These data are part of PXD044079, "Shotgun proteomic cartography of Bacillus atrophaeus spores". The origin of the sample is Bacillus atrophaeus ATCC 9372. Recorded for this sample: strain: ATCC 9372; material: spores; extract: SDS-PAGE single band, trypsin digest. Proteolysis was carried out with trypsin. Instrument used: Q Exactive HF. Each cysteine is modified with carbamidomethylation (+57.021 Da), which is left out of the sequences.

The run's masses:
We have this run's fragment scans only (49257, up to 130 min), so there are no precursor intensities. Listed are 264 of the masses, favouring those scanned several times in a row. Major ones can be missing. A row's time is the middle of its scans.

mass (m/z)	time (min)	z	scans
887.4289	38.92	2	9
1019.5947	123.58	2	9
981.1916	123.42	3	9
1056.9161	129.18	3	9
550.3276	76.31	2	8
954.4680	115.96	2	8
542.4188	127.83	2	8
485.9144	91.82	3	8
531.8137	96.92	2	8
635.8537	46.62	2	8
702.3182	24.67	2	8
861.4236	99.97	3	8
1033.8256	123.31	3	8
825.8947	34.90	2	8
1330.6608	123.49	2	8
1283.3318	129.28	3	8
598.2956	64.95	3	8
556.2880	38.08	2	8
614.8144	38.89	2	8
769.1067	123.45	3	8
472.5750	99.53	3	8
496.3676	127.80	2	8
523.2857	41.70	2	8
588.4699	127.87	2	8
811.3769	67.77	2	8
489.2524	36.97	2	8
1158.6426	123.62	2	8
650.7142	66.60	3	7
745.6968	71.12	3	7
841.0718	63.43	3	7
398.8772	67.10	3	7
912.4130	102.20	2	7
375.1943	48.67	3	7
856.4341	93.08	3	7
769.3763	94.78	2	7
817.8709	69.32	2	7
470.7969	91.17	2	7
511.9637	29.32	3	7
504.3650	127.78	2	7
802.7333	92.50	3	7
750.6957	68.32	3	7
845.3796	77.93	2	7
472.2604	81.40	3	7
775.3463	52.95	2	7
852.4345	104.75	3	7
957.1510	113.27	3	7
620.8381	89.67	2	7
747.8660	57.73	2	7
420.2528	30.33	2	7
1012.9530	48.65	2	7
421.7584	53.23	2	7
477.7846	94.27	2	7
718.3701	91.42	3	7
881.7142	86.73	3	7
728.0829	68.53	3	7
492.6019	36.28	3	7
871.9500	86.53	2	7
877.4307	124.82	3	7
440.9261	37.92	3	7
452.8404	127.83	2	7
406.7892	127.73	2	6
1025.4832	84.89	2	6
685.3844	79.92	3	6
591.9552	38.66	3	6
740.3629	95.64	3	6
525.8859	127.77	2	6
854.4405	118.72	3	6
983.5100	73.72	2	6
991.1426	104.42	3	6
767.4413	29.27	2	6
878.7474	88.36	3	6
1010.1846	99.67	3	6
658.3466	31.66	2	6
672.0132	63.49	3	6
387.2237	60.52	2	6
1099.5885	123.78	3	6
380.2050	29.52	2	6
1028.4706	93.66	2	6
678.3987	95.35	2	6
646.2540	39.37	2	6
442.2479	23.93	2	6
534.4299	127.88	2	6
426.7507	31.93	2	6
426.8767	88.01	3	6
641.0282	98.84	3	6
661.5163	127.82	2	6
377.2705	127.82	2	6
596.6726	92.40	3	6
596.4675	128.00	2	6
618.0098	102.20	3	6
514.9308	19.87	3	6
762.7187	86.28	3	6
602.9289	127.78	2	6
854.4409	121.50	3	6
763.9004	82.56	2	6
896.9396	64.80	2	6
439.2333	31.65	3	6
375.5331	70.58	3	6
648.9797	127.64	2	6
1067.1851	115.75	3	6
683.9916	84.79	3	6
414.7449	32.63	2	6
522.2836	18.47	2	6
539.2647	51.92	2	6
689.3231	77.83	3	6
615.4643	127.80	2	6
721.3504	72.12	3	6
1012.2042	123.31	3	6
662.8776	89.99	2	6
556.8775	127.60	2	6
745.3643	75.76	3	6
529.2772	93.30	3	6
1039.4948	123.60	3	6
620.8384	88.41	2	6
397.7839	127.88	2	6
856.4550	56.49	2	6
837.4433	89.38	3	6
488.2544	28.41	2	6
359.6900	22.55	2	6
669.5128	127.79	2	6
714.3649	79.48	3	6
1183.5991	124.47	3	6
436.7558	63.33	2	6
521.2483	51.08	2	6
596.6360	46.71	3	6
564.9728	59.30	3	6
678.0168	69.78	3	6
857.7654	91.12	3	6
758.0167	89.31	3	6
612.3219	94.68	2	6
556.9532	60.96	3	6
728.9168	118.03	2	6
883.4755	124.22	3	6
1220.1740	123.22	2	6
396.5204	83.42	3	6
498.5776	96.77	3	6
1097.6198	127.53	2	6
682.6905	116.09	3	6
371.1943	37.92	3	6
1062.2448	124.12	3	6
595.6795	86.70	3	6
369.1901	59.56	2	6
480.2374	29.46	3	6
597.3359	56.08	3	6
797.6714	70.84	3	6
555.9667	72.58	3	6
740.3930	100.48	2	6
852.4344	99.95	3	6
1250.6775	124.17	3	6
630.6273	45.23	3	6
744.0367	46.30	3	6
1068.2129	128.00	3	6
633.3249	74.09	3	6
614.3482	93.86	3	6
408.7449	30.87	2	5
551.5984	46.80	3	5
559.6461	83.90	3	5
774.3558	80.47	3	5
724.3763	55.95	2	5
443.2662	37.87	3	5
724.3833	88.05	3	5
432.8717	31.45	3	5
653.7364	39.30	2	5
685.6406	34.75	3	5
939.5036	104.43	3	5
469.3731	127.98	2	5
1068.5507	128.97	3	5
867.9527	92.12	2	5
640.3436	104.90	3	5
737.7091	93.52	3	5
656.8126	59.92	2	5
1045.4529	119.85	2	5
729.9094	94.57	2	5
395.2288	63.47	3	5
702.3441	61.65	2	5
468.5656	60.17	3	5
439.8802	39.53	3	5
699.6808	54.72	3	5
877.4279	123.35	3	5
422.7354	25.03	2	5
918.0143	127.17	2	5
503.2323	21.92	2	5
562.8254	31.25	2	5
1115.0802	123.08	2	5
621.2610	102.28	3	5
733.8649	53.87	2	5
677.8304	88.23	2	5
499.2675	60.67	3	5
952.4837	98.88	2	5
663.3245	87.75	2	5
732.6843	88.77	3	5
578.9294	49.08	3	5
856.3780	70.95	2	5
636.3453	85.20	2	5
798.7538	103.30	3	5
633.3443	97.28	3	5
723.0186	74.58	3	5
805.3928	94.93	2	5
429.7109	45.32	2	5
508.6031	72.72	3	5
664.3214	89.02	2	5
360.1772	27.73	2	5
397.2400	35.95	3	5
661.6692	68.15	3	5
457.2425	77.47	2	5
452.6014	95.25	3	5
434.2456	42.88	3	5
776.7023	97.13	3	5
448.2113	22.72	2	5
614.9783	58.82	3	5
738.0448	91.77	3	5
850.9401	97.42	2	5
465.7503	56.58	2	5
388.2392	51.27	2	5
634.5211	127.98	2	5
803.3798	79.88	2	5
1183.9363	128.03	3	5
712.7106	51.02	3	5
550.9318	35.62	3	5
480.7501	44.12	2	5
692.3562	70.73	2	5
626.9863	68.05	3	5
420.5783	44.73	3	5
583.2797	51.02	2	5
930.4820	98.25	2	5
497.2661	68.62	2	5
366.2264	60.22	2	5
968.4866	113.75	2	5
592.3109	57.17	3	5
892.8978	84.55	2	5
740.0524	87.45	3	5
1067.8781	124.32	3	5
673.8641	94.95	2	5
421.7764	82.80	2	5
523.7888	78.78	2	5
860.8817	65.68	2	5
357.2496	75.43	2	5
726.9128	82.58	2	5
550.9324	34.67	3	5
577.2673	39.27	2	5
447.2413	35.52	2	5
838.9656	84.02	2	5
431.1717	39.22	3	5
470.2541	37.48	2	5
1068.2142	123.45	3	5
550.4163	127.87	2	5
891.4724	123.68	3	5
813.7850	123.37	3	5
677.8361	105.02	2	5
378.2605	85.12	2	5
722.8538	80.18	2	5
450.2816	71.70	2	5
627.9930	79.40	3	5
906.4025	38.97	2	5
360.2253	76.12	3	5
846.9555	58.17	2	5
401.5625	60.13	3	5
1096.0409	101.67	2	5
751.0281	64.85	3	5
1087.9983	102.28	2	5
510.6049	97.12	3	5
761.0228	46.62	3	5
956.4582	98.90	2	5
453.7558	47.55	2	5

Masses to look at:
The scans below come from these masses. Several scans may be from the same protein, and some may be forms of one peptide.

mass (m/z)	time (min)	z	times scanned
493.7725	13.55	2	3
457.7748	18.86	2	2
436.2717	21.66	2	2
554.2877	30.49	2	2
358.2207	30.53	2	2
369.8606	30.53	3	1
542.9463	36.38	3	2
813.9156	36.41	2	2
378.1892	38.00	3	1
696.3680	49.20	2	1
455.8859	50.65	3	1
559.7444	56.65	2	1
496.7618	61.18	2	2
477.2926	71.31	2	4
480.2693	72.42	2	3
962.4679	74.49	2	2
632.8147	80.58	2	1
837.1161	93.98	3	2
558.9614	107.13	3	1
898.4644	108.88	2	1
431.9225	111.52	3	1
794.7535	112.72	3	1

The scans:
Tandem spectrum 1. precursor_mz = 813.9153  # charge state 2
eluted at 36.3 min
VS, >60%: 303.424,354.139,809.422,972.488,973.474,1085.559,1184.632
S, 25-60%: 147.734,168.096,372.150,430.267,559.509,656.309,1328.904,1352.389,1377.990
Ion assignments:
- 430.27: y4
- 809.42: y7 +HQN
- 972.49: y8 +Y
- 1085.56: y9 +I
- 1184.63: y10 +V
- 372.15: b3 +ENQ
- 354.14: b3-H2O
Best match: ENQAVIYHQNPSVK
Certainty: probable
From: Epimerase (BATR1942_07235, A0ABN3ZCH7)

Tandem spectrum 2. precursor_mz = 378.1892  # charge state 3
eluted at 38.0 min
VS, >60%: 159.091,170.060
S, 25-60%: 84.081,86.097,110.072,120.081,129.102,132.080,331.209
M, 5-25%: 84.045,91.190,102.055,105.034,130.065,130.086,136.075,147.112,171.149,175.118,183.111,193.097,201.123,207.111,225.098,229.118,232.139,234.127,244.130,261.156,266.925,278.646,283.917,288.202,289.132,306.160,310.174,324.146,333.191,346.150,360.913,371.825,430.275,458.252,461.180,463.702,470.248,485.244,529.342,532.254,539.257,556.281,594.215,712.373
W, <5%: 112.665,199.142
Ion assignments:
- 147.11: y1 +K
- 261.16: y2 +N
- 485.24: y4 +SH
- 556.28: y5 +A
- 278.65: y5^2
- 712.37: y7 +GV
- 129.10: y1-H2O
- 130.09: y1-NH3
- 244.13: y2-NH3
- 539.26: y5-NH3
- 306.16: a2
- 84.08: immonium K-NH3
- 110.07: immonium H
- 120.08: immonium F
- 159.09: immonium W
Best match: WFSGVASHNK
Certainty: confident
From: Lysophospholipase L2 (BATR1942_13040, A0ABM5M070)

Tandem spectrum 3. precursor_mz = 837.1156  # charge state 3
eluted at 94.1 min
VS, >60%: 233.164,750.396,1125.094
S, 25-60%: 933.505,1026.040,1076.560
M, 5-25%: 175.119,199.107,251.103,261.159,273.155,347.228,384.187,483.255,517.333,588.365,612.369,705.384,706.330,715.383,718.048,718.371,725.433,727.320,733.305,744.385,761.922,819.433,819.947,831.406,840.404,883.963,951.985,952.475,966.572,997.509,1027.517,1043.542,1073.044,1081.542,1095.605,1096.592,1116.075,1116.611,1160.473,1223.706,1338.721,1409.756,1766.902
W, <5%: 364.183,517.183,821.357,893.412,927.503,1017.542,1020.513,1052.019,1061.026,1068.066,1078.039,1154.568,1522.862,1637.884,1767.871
Ion assignments:
- 347.23: y3 +SLK
- 517.33: y5 +GI
- 588.37: y6 +A
- 725.43: y7 +H
- 966.57: y9 +QL
- 1095.61: y10 +E
- 1223.71: y11 +K
- 612.37: y11^2
- 1338.72: y12 +D
- 1409.76: y13 +A
- 705.38: y13^2
- 1522.86: y14 +I
- 761.92: y14^2
- 1637.88: y15 +D
- 819.43: y15^2
- 1766.90: y16 +E
- 883.96: y16^2
- 933.51: y17^2 +V
- 1026.04: y19^2 +GQ
- 1076.56: y20^2 +T
- 718.05: y20^3
- 1125.09: y21^2 +P
- 750.40: y21^3
- 261.16: b2 +FL
- 1017.54: y19-NH3^2
- 1068.07: y20-NH3^2
- 1116.08: y21-H2O^2
- 1154.57: b11-NH3
- 1767.87: b16-NH3
- 952.48: b17-H2O^2
- 1073.04: b20-H2O^2
- 233.16: a2
- 199.11: PT internal
- 384.19: PTGQ internal
- 483.26: PTGQV internal
Best match: FLPTGQVEDIADKEQLHAGISLK
Certainty: confident
From: Epimerase (BATR1942_07235, A0ABN3ZCH7)

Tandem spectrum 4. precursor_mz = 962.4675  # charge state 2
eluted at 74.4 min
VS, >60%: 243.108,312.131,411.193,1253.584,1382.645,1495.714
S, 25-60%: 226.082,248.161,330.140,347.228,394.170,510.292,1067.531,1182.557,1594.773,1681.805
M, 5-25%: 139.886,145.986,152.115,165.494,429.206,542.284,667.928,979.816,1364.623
Ion assignments:
- 248.16: y2 +TK
- 347.23: y3 +V
- 510.29: y4 +Y
- 1067.53: y9
- 1182.56: y10 +D
- 1253.58: y11 +A
- 1382.65: y12 +E
- 1495.71: y13 +I
- 1594.77: y14 +V
- 1681.81: y15 +S
- 243.11: b2 +NQ
- 330.14: b3 +S
- 429.21: b4 +V
- 542.28: b5 +I
- 1364.62: y12-H2O
- 226.08: b2-NH3
- 312.13: b3-H2O
- 411.19: b4-H2O
Best match: NQSVIEADQNDSLYVTK
Certainty: confident
From: Lysophospholipase L2 (BATR1942_13040, A0ABM5M070)

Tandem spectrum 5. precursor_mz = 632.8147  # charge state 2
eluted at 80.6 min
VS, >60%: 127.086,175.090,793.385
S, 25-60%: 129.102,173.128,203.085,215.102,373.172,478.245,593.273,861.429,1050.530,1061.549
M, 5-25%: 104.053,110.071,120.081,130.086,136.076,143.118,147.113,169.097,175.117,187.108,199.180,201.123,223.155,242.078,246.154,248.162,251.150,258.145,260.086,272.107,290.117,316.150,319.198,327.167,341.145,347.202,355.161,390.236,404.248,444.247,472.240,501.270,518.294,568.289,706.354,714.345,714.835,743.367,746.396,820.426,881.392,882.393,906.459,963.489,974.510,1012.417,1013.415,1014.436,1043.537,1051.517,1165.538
Ion assignments:
- 175.12: y1 +R
- 347.20: y3 +AT
- 478.25: y4 +M
- 593.27: y5 +D
- 706.35: y6 +L
- 793.39: y7 +S
- 906.46: y8 +L
- 963.49: y9 +G
- 1050.53: y10 +S
- 1165.54: y11 +D
- 215.10: b2 +VD
- 472.24: b5 +SGL
- 341.15: b4-H2O
- 187.11: a2
- 444.25: a5
- 242.08: DSG-H2O internal
- 258.15: SGL internal
- 260.09: DSG internal
- 316.15: SLD internal
- 373.17: DSGL internal
- 104.05: immonium M
Best match: VDSGLSLDMATR
Certainty: confident
From: Lysophospholipase L2 (BATR1942_13040, A0ABM5M070)

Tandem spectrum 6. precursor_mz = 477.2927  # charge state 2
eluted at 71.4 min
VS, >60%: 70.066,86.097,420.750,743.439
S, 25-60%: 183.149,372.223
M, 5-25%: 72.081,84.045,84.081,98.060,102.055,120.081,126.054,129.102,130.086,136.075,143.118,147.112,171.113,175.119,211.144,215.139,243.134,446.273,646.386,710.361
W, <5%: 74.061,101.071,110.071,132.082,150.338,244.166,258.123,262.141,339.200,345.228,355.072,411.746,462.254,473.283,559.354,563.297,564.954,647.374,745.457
Ion assignments:
- 175.12: y1 +R
- 446.27: y4 +TGL
- 559.35: y5 +L
- 646.39: y6 +S
- 743.44: y7 +P
- 372.22: y7^2
- 420.75: y8^2 +P
- 211.14: b2 +LP
- 411.75: y8-H2O^2
- 183.15: a2
- 143.12: GL-CO internal
- 171.11: GL internal
- 215.14: LT internal
- 70.07: immonium P
- 74.06: immonium T
- 86.10: immonium L/I
Best match: LPPSLTGLR
Certainty: confident
From: Epimerase (BATR1942_07235, A0ABN3ZCH7)

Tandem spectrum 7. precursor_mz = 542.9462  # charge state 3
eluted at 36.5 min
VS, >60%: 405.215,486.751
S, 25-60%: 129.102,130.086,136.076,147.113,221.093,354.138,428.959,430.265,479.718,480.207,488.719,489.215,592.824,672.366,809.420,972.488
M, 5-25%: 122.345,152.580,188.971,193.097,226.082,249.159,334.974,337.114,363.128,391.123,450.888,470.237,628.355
The same neutral mass as scan 1, at another charge and at about the same time. The peaks in common include that scan's y4, y7 and y8.
Ion assignments:
- 147.11: y1 +K
- 430.27: y4 +PSV
- 672.37: y6 +QN
- 809.42: y7 +H
- 405.22: y7^2
- 972.49: y8 +Y
- 486.75: y8^2
- 592.82: y10^2 +VI
- 129.10: y1-H2O
- 130.09: y1-NH3
- 226.08: b2-H2O
- 354.14: b3-H2O
- 136.08: immonium Y
Best match: ENQAVIYHQNPSVK
Certainty: confident
From: Epimerase (BATR1942_07235, A0ABN3ZCH7)

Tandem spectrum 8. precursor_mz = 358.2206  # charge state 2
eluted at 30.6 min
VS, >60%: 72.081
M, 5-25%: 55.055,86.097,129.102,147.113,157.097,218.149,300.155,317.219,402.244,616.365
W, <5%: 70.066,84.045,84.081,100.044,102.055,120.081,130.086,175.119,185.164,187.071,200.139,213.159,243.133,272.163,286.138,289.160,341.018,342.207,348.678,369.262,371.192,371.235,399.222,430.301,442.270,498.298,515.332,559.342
Ion assignments:
- 147.11: y1 +K
- 218.15: y2 +A
- 317.22: y3 +V
- 430.30: y4 +L
- 559.34: y5 +E
- 616.37: y6 +G
- 157.10: b2 +VG
- 286.14: b3 +E
- 399.22: b4 +L
- 130.09: y1-NH3
- 200.14: y2-H2O
- 129.10: a2
- 185.16: LV-CO internal
- 187.07: GE internal
- 213.16: LV internal
- 243.13: EL internal
- 300.16: GEL internal
- 72.08: immonium V
- 84.05: immonium E-H2O
- 84.08: immonium K-NH3
- 86.10: immonium L/I
- 102.06: immonium E
Best match: VGELVAK
Certainty: confident
From: Large ribosomal subunit protein uL18 (rplR, A0ABM7DLF8)

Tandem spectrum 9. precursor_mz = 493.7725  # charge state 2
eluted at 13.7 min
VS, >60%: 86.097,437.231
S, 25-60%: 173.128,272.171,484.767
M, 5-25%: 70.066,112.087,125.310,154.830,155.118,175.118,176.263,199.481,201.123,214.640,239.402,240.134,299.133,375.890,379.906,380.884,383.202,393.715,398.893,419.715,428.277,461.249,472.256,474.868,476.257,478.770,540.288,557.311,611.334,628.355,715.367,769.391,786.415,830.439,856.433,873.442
Ion assignments:
- 175.12: y1 +R
- 272.17: y2 +P
- 428.28: y3 +R
- 557.31: y4 +E
- 628.36: y5 +A
- 786.42: y7 +GT
- 393.72: y7^2
- 873.44: y8 +S
- 437.23: y8^2
- 201.12: b2 +LS
- 715.37: b7
- 540.29: y4-NH3
- 611.33: y5-NH3
- 769.39: y7-NH3
- 856.43: y8-NH3
- 240.13: b3-H2O
- 173.13: a2
- 484.77: prec-H2O^2
- 383.20: ERP internal
- 70.07: immonium P
- 86.10: immonium L/I
- 112.09: immonium R-NH3
Best match: LSGTAERPR
Certainty: confident
From: Large ribosomal subunit protein uL18 (rplR, A0ABM7DLF8)

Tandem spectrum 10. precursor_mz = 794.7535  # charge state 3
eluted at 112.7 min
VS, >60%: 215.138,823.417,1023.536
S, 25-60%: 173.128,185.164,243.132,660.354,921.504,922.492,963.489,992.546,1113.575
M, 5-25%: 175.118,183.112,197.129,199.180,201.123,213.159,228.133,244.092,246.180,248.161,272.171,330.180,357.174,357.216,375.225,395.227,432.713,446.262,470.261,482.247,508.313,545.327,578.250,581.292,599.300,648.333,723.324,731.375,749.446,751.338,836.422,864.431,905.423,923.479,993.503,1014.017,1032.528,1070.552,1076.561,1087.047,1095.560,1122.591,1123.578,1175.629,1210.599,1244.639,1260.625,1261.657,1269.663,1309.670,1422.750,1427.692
Ion assignments:
- 246.18: y2 +VK
- 375.23: y3 +E
- 446.26: y4 +A
- 545.33: y5 +V
- 660.35: y6 +D
- 823.42: y7 +Y
- 922.49: y8 +V
- 1023.54: y9 +T
- 1122.59: y10 +V
- 1269.66: y11 +F
- 1014.02: y18^2
- 1070.55: y19^2 +I
- 243.13: b2 +EI
- 470.26: b4 +IN
- 599.30: b5 +E
- 1113.58: b10
- 1260.63: b11 +F
- 357.22: y3-H2O
- 581.29: b5-H2O
- 1095.56: b10-H2O
- 215.14: a2
- 173.13: VT-CO internal
- 183.11: VT-H2O internal
- 201.12: VT internal
- 228.13: IN internal
- 244.09: NE internal
- 357.17: INE internal
Best match: EIINEIDKSAFVTVYDVAEVK
Certainty: confident
From: YdeO (BATR1942_00235, A0ABN3Z8S4)

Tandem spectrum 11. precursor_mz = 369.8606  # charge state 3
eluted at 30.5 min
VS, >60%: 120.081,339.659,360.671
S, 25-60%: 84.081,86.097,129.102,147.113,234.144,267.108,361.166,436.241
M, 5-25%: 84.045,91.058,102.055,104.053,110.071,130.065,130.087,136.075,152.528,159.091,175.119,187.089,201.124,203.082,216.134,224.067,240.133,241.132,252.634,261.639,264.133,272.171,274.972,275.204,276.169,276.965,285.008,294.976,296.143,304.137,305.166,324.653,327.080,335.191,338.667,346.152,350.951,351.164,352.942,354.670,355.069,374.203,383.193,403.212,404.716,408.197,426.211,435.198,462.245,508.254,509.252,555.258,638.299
Ion assignments:
- 147.11: y1 +K
- 234.14: y2 +S
- 335.19: y3 +T
- 436.24: y4 +T
- 129.10: y1-H2O
- 130.09: y1-NH3
- 216.13: y2-H2O
- 240.13: b2-H2O
- 426.21: b3-H2O
- 555.26: b4-H2O
- 102.06: a1
- 84.05: immonium E-H2O
- 84.08: immonium K-NH3
- 159.09: immonium W
Best match: EKWEVTTSK
Certainty: confident
From: Epimerase (BATR1942_07235, A0ABN3ZCH7)

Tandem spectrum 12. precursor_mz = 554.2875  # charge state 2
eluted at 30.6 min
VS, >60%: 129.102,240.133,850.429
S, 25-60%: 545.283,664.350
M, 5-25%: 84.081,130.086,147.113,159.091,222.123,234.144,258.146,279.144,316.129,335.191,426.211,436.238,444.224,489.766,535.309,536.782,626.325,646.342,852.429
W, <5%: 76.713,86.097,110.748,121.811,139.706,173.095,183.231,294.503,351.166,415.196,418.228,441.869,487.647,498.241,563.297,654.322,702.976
The same neutral mass as scan 11, in a different charge state and at about the same time. Shared peaks include scan 11's y1, y2, y3 and y4.
Ion assignments:
- 147.11: y1 +K
- 234.14: y2 +S
- 335.19: y3 +T
- 436.24: y4 +T
- 535.31: y5 +V
- 664.35: y6 +E
- 850.43: y7 +W
- 489.77: y8^2 +K
- 258.15: b2 +EK
- 444.22: b3 +W
- 129.10: y1-H2O
- 130.09: y1-NH3
- 418.23: y4-H2O
- 646.34: y6-H2O
- 240.13: b2-H2O
- 426.21: b3-H2O
- 654.32: b5-H2O
- 545.28: prec-H2O^2
- 316.13: WE internal
- 415.20: WEV internal
- 84.08: immonium K-NH3
- 159.09: immonium W
Best match: EKWEVTTSK
Certainty: confident
From: Epimerase (BATR1942_07235, A0ABN3ZCH7)

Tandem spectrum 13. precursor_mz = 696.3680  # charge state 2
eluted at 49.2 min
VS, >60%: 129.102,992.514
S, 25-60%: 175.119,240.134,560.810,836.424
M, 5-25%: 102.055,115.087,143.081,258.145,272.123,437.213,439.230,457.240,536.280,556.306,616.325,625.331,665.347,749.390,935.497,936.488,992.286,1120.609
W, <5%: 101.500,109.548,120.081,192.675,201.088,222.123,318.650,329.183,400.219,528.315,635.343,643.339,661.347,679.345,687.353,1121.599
Ion assignments:
- 175.12: y1 +R
- 437.21: y3 +FD
- 536.28: y4 +V
- 635.34: y5 +V
- 749.39: y6 +N
- 836.42: y7 +S
- 935.50: y8 +V
- 992.51: y9 +G
- 1120.61: y10 +K
- 560.81: y10^2
- 625.33: y11^2 +E
- 143.08: b2 +AA
- 272.12: b3 +E
- 400.22: b4 +K
- 457.24: b5 +G
- 556.31: b6 +V
- 643.34: b7 +S
- 616.33: y11-H2O^2
- 439.23: b5-H2O
- 115.09: a2
- 528.32: a6
- 687.35: prec-H2O^2
- 201.09: AE internal
- 240.13: EK-H2O internal
- 258.15: EK internal
- 329.18: AEK internal
- 102.06: immonium E
- 120.08: immonium F
Best match: AAEKGVSNVVFDR
Certainty: confident
From: Large ribosomal subunit protein uL18 (rplR, A0ABM7DLF8)

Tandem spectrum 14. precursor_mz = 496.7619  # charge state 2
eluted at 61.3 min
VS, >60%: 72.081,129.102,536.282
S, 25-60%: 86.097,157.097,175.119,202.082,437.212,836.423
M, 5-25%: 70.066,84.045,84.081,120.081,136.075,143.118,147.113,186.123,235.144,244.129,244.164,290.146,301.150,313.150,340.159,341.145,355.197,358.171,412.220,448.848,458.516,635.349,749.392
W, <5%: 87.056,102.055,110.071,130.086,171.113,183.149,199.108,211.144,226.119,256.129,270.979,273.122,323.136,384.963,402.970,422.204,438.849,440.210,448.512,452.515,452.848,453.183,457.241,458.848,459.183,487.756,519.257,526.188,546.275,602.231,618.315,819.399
Relative to scan 13, this peptide measures about 399.21 Da lighter. Recurring here: scan 13's y1, y3, y4, y5, y6 and y7. Shifted by that mass: that scan's b6 to 157.10 (b2 here), b7 to 244.13 (b3 here).
Ion assignments:
- 175.12: y1 +R
- 290.15: y2 +D
- 437.21: y3 +F
- 536.28: y4 +V
- 635.35: y5 +V
- 749.39: y6 +N
- 836.42: y7 +S
- 157.10: b2 +GV
- 244.13: b3 +S
- 358.17: b4 +N
- 457.24: b5 +V
- 273.12: y2-NH3
- 519.26: y4-NH3
- 819.40: y7-NH3
- 226.12: b3-H2O
- 340.16: b4-H2O
- 341.15: b4-NH3
- 440.21: b5-NH3
- 129.10: a2
- 487.76: prec-H2O^2
- 202.08: SN internal
- 301.15: VSN internal
- 72.08: immonium V
- 87.06: immonium N
- 120.08: immonium F
Best match: GVSNVVFDR
Certainty: confident
From: Large ribosomal subunit protein uL18 (rplR, A0ABM7DLF8)

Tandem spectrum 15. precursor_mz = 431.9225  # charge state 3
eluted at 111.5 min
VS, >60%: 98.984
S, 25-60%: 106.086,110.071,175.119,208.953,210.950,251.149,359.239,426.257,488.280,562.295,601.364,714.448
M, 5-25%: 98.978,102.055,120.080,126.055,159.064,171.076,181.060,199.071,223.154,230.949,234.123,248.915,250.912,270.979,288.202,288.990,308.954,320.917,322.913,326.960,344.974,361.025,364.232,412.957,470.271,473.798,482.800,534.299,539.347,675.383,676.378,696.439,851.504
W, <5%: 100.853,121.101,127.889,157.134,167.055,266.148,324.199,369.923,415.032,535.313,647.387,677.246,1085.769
Ion assignments:
- 175.12: y1 +R
- 288.20: y2 +I
- 359.24: y3 +A
- 488.28: y4 +E
- 601.36: y5 +L
- 714.45: y6 +I
- 851.50: y7 +H
- 426.26: y7^2
- 482.80: y8^2 +L
- 470.27: y4-H2O
- 696.44: y6-H2O
- 473.80: y8-H2O^2
- 199.07: b2-H2O
- 562.30: b5-H2O
- 675.38: b6-H2O
- 102.06: a1
- 223.15: LH-CO internal
- 251.15: LH internal
- 364.23: LLH internal
- 110.07: immonium H
Best match: ESLLHILEAIR
Certainty: confident
From: Cell shape-determining protein MreB (mreB, A0ABN3Z7E3)

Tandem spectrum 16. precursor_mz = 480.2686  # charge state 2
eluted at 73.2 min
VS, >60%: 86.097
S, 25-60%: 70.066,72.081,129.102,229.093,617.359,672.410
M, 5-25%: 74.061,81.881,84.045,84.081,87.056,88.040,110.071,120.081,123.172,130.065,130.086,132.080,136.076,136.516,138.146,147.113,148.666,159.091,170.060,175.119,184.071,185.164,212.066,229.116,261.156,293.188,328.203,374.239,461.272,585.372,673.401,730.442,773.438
Ion assignments: -
Best match: unassigned

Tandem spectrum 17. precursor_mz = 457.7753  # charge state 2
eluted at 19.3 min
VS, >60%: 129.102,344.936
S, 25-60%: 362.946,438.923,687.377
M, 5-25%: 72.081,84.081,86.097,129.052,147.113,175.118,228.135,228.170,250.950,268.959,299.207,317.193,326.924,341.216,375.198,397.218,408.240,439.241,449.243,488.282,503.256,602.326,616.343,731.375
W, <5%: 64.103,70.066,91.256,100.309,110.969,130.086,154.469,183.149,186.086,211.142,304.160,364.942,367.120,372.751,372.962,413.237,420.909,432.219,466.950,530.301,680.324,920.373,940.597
Ion assignments:
- 175.12: y1 +R
- 317.19: y3 +AA
- 432.22: y4 +D
- 503.26: y5 +A
- 616.34: y6 +L
- 687.38: y7 +A
- 408.24: y8^2 +K
- 228.17: b2 +VK
- 299.21: b3 +A
- 211.14: b2-NH3
- 72.08: immonium V
- 84.08: immonium K-NH3
- 86.10: immonium L/I
Best match: VKALADAAR
Certainty: confident
From: Large ribosomal subunit protein uL18 (rplR, A0ABM7DLF8)

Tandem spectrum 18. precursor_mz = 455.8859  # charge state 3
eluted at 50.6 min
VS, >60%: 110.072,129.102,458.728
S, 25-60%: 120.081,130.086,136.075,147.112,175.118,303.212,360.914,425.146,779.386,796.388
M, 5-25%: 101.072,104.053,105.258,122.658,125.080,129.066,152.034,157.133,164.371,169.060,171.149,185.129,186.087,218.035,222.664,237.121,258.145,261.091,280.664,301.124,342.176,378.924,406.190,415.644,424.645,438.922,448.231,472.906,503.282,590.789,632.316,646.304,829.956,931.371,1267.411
Ion assignments:
- 147.11: y1 +K
- 503.28: y4 +INE
- 632.32: y5 +E
- 779.39: y6 +F
- 458.73: y7^2 +H
- 590.79: y9^2 +TY
- 186.09: b2 +GQ
- 129.10: y1-H2O
- 130.09: y1-NH3
- 258.15: y2-H2O
- 646.30: y10-NH3^2
- 169.06: b2-NH3
- 101.07: immonium Q
- 110.07: immonium H
- 120.08: immonium F
- 136.08: immonium Y
Best match: GQTYHFEINEK
Certainty: confident
From: Epimerase (BATR1942_07235, A0ABN3ZCH7)

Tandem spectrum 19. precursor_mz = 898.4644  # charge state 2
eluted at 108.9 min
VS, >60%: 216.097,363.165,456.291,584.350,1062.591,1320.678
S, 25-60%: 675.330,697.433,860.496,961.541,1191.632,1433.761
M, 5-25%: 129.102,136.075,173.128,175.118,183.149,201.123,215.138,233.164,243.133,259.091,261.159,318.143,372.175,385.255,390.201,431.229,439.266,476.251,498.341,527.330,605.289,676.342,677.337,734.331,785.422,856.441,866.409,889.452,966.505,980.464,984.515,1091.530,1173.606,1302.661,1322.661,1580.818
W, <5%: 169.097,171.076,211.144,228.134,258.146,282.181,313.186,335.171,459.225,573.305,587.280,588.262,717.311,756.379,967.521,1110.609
Ion assignments:
- 175.12: y1 +R
- 456.29: y4 +PAI
- 527.33: y5 +A
- 584.35: y6 +G
- 697.43: y7 +L
- 860.50: y8 +Y
- 961.54: y9 +T
- 1062.59: y10 +T
- 1191.63: y11 +E
- 1320.68: y12 +E
- 1433.76: y13 +I
- 1580.82: y14 +F
- 216.10: b2 +TN
- 363.17: b3 +F
- 476.25: b4 +I
- 605.29: b5 +E
- 734.33: b6 +E
- 439.27: y4-NH3
- 1302.66: y12-H2O
- 459.23: b4-NH3
- 587.28: b5-H2O
- 588.26: b5-NH3
- 717.31: b6-NH3
- 335.17: a3
- 889.45: prec-H2O^2
- 169.10: AP internal
- 215.14: IE-CO internal
- 233.16: FI-CO internal
- 243.13: IE internal
- 259.09: EE internal
- 261.16: FI internal
- 282.18: PAI internal
- 372.18: IEE internal
- 390.20: FIE internal
- 136.08: immonium Y
Best match: TNFIEETTYLGAPAIR
Certainty: confident
From: Epimerase (BATR1942_07235, A0ABN3ZCH7)

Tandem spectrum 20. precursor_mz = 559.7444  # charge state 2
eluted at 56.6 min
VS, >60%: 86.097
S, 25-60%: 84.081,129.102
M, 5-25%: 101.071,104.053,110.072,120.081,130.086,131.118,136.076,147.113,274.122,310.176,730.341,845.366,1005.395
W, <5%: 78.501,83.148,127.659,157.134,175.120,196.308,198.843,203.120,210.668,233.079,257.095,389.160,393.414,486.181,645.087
Ion assignments:
- 147.11: y1 +K
- 310.18: y2 +Y
- 730.34: y6
- 845.37: y7 +D
- 1005.40: y8 +C
- 274.12: b2 +IC
- 129.10: y1-H2O
- 130.09: y1-NH3
- 84.08: immonium K-NH3
- 86.10: immonium L/I
- 120.08: immonium F
- 136.08: immonium Y
Best match: ICDGTFDYK
Certainty: confident
From: Epimerase (BATR1942_07235, A0ABN3ZCH7)

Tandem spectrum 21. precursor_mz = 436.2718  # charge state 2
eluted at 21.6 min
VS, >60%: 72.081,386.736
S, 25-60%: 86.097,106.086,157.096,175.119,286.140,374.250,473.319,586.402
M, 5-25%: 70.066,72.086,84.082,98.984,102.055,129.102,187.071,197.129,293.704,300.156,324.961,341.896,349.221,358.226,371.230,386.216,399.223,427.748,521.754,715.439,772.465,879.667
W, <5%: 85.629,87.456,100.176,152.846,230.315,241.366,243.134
Compared with scan 8, this peptide measures about 156.10 Da heavier. Shared peaks include that scan's b2, b3 and b4. Moved by the same mass: that scan's y2 to 374.25 (y3 here), y3 to 473.32 (y4 here), y4 to 586.40 (y5 here), y5 to 715.44 (y6 here), y6 to 772.47 (y7 here).
Ion assignments:
- 175.12: y1 +R
- 374.25: y3 +AK
- 473.32: y4 +V
- 586.40: y5 +L
- 293.70: y5^2
- 715.44: y6 +E
- 358.23: y6^2
- 772.47: y7 +G
- 386.74: y7^2
- 157.10: b2 +VG
- 286.14: b3 +E
- 399.22: b4 +L
- 129.10: a2
- 371.23: a4
- 187.07: GE internal
- 243.13: EL internal
- 300.16: GEL internal
- 72.08: immonium V
- 84.08: immonium K-NH3
- 86.10: immonium L/I
- 102.06: immonium E
Best match: VGELVAKR
Certainty: confident
From: Large ribosomal subunit protein uL18 (rplR, A0ABM7DLF8)

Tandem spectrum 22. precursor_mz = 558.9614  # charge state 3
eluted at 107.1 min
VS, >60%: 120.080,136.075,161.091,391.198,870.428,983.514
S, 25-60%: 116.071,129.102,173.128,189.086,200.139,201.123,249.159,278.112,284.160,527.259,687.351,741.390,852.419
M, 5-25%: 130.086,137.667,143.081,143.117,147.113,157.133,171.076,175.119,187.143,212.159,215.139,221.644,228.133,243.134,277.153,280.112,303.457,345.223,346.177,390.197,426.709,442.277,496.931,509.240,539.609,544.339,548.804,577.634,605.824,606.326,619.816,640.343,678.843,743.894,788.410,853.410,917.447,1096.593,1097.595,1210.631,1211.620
Ion assignments:
- 147.11: y1 +K
- 390.20: y3 +NE
- 527.26: y4 +H
- 640.34: y5 +L
- 741.39: y6 +T
- 870.43: y7 +E
- 983.51: y8 +L
- 1096.59: y9 +L
- 548.80: y9^2
- 1210.63: y10 +N
- 605.82: y10^2
- 687.35: y11^2 +Y
- 743.89: y12^2 +L
- 189.09: b2 +TS
- 129.10: y1-H2O
- 130.09: y1-NH3
- 509.24: y4-H2O
- 852.42: y7-H2O
- 853.41: y7-NH3
- 426.71: y7-H2O^2
- 678.84: y11-NH3^2
- 171.08: b2-H2O
- 284.16: b3-H2O
- 788.41: b7-NH3
- 917.45: b8-NH3
- 161.09: a2
- 173.13: SL-CO internal
- 187.14: TL-CO internal
- 200.14: NL-CO internal
- 201.12: SL internal
- 215.14: TL internal
- 228.13: NL internal
- 243.13: LE internal
- 249.16: LY-CO internal
- 277.15: LY internal
- 278.11: YN internal
- 391.20: LYN internal
- 136.08: immonium Y
- 606.33: y10^2 isotope
- 1097.60: y9 isotope
Best match: TSLYNLLETLHNEK
Certainty: confident
From: OhrR (BATR1942_04265, A0ABN3Z8B6)

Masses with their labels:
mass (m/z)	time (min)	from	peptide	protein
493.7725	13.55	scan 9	LSGTAERPR	rplR
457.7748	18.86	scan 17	VKALADAAR	rplR
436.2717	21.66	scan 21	VGELVAKR	rplR
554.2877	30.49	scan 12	EKWEVTTSK	Epimerase (A0ABN3ZCH7)
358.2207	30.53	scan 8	VGELVAK	rplR
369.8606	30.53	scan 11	EKWEVTTSK	Epimerase (A0ABN3ZCH7)
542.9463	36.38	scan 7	ENQAVIYHQNPSVK	Epimerase (A0ABN3ZCH7)
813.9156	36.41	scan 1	ENQAVIYHQNPSVK	Epimerase (A0ABN3ZCH7)
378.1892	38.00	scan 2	WFSGVASHNK	Lysophospholipase L2 (A0ABM5M070)
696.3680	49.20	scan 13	AAEKGVSNVVFDR	rplR
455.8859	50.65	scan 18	GQTYHFEINEK	Epimerase (A0ABN3ZCH7)
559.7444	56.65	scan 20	ICDGTFDYK	Epimerase (A0ABN3ZCH7)
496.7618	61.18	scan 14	GVSNVVFDR	rplR
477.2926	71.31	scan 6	LPPSLTGLR	Epimerase (A0ABN3ZCH7)
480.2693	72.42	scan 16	unknown	-
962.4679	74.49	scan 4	NQSVIEADQNDSLYVTK	Lysophospholipase L2 (A0ABM5M070)
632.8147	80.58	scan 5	VDSGLSLDMATR	Lysophospholipase L2 (A0ABM5M070)
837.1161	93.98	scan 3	FLPTGQVEDIADKEQLHAGISLK	Epimerase (A0ABN3ZCH7)
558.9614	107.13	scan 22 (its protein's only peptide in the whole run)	TSLYNLLETLHNEK	OhrR (A0ABN3Z8B6) (rests on one peptide)
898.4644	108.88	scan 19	TNFIEETTYLGAPAIR	Epimerase (A0ABN3ZCH7)
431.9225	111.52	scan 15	ESLLHILEAIR	mreB
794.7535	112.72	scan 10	EIINEIDKSAFVTVYDVAEVK	YdeO (A0ABN3Z8S4)

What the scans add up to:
- Scans 1, 3, 6, 7, 11, 12, 18, 19 and 20: 7 peptides of Epimerase (BATR1942_07235, A0ABN3ZCH7). These scans cover residues 4-19, 77-96, 109-117, 205-227, 244-257 and 297-305 of its 323 residues.
- Scans 2, 4 and 5: 3 peptides of Lysophospholipase L2 (BATR1942_13040, A0ABM5M070). These scans cover residues 142-170 and 217-226 of its 259 residues.
- Scans 8, 9, 13, 14, 17 and 21: 6 peptides of Large ribosomal subunit protein uL18 (rplR, A0ABM7DLF8). These scans cover residues 22-30, 77-97 and 106-114 of its 120 residues.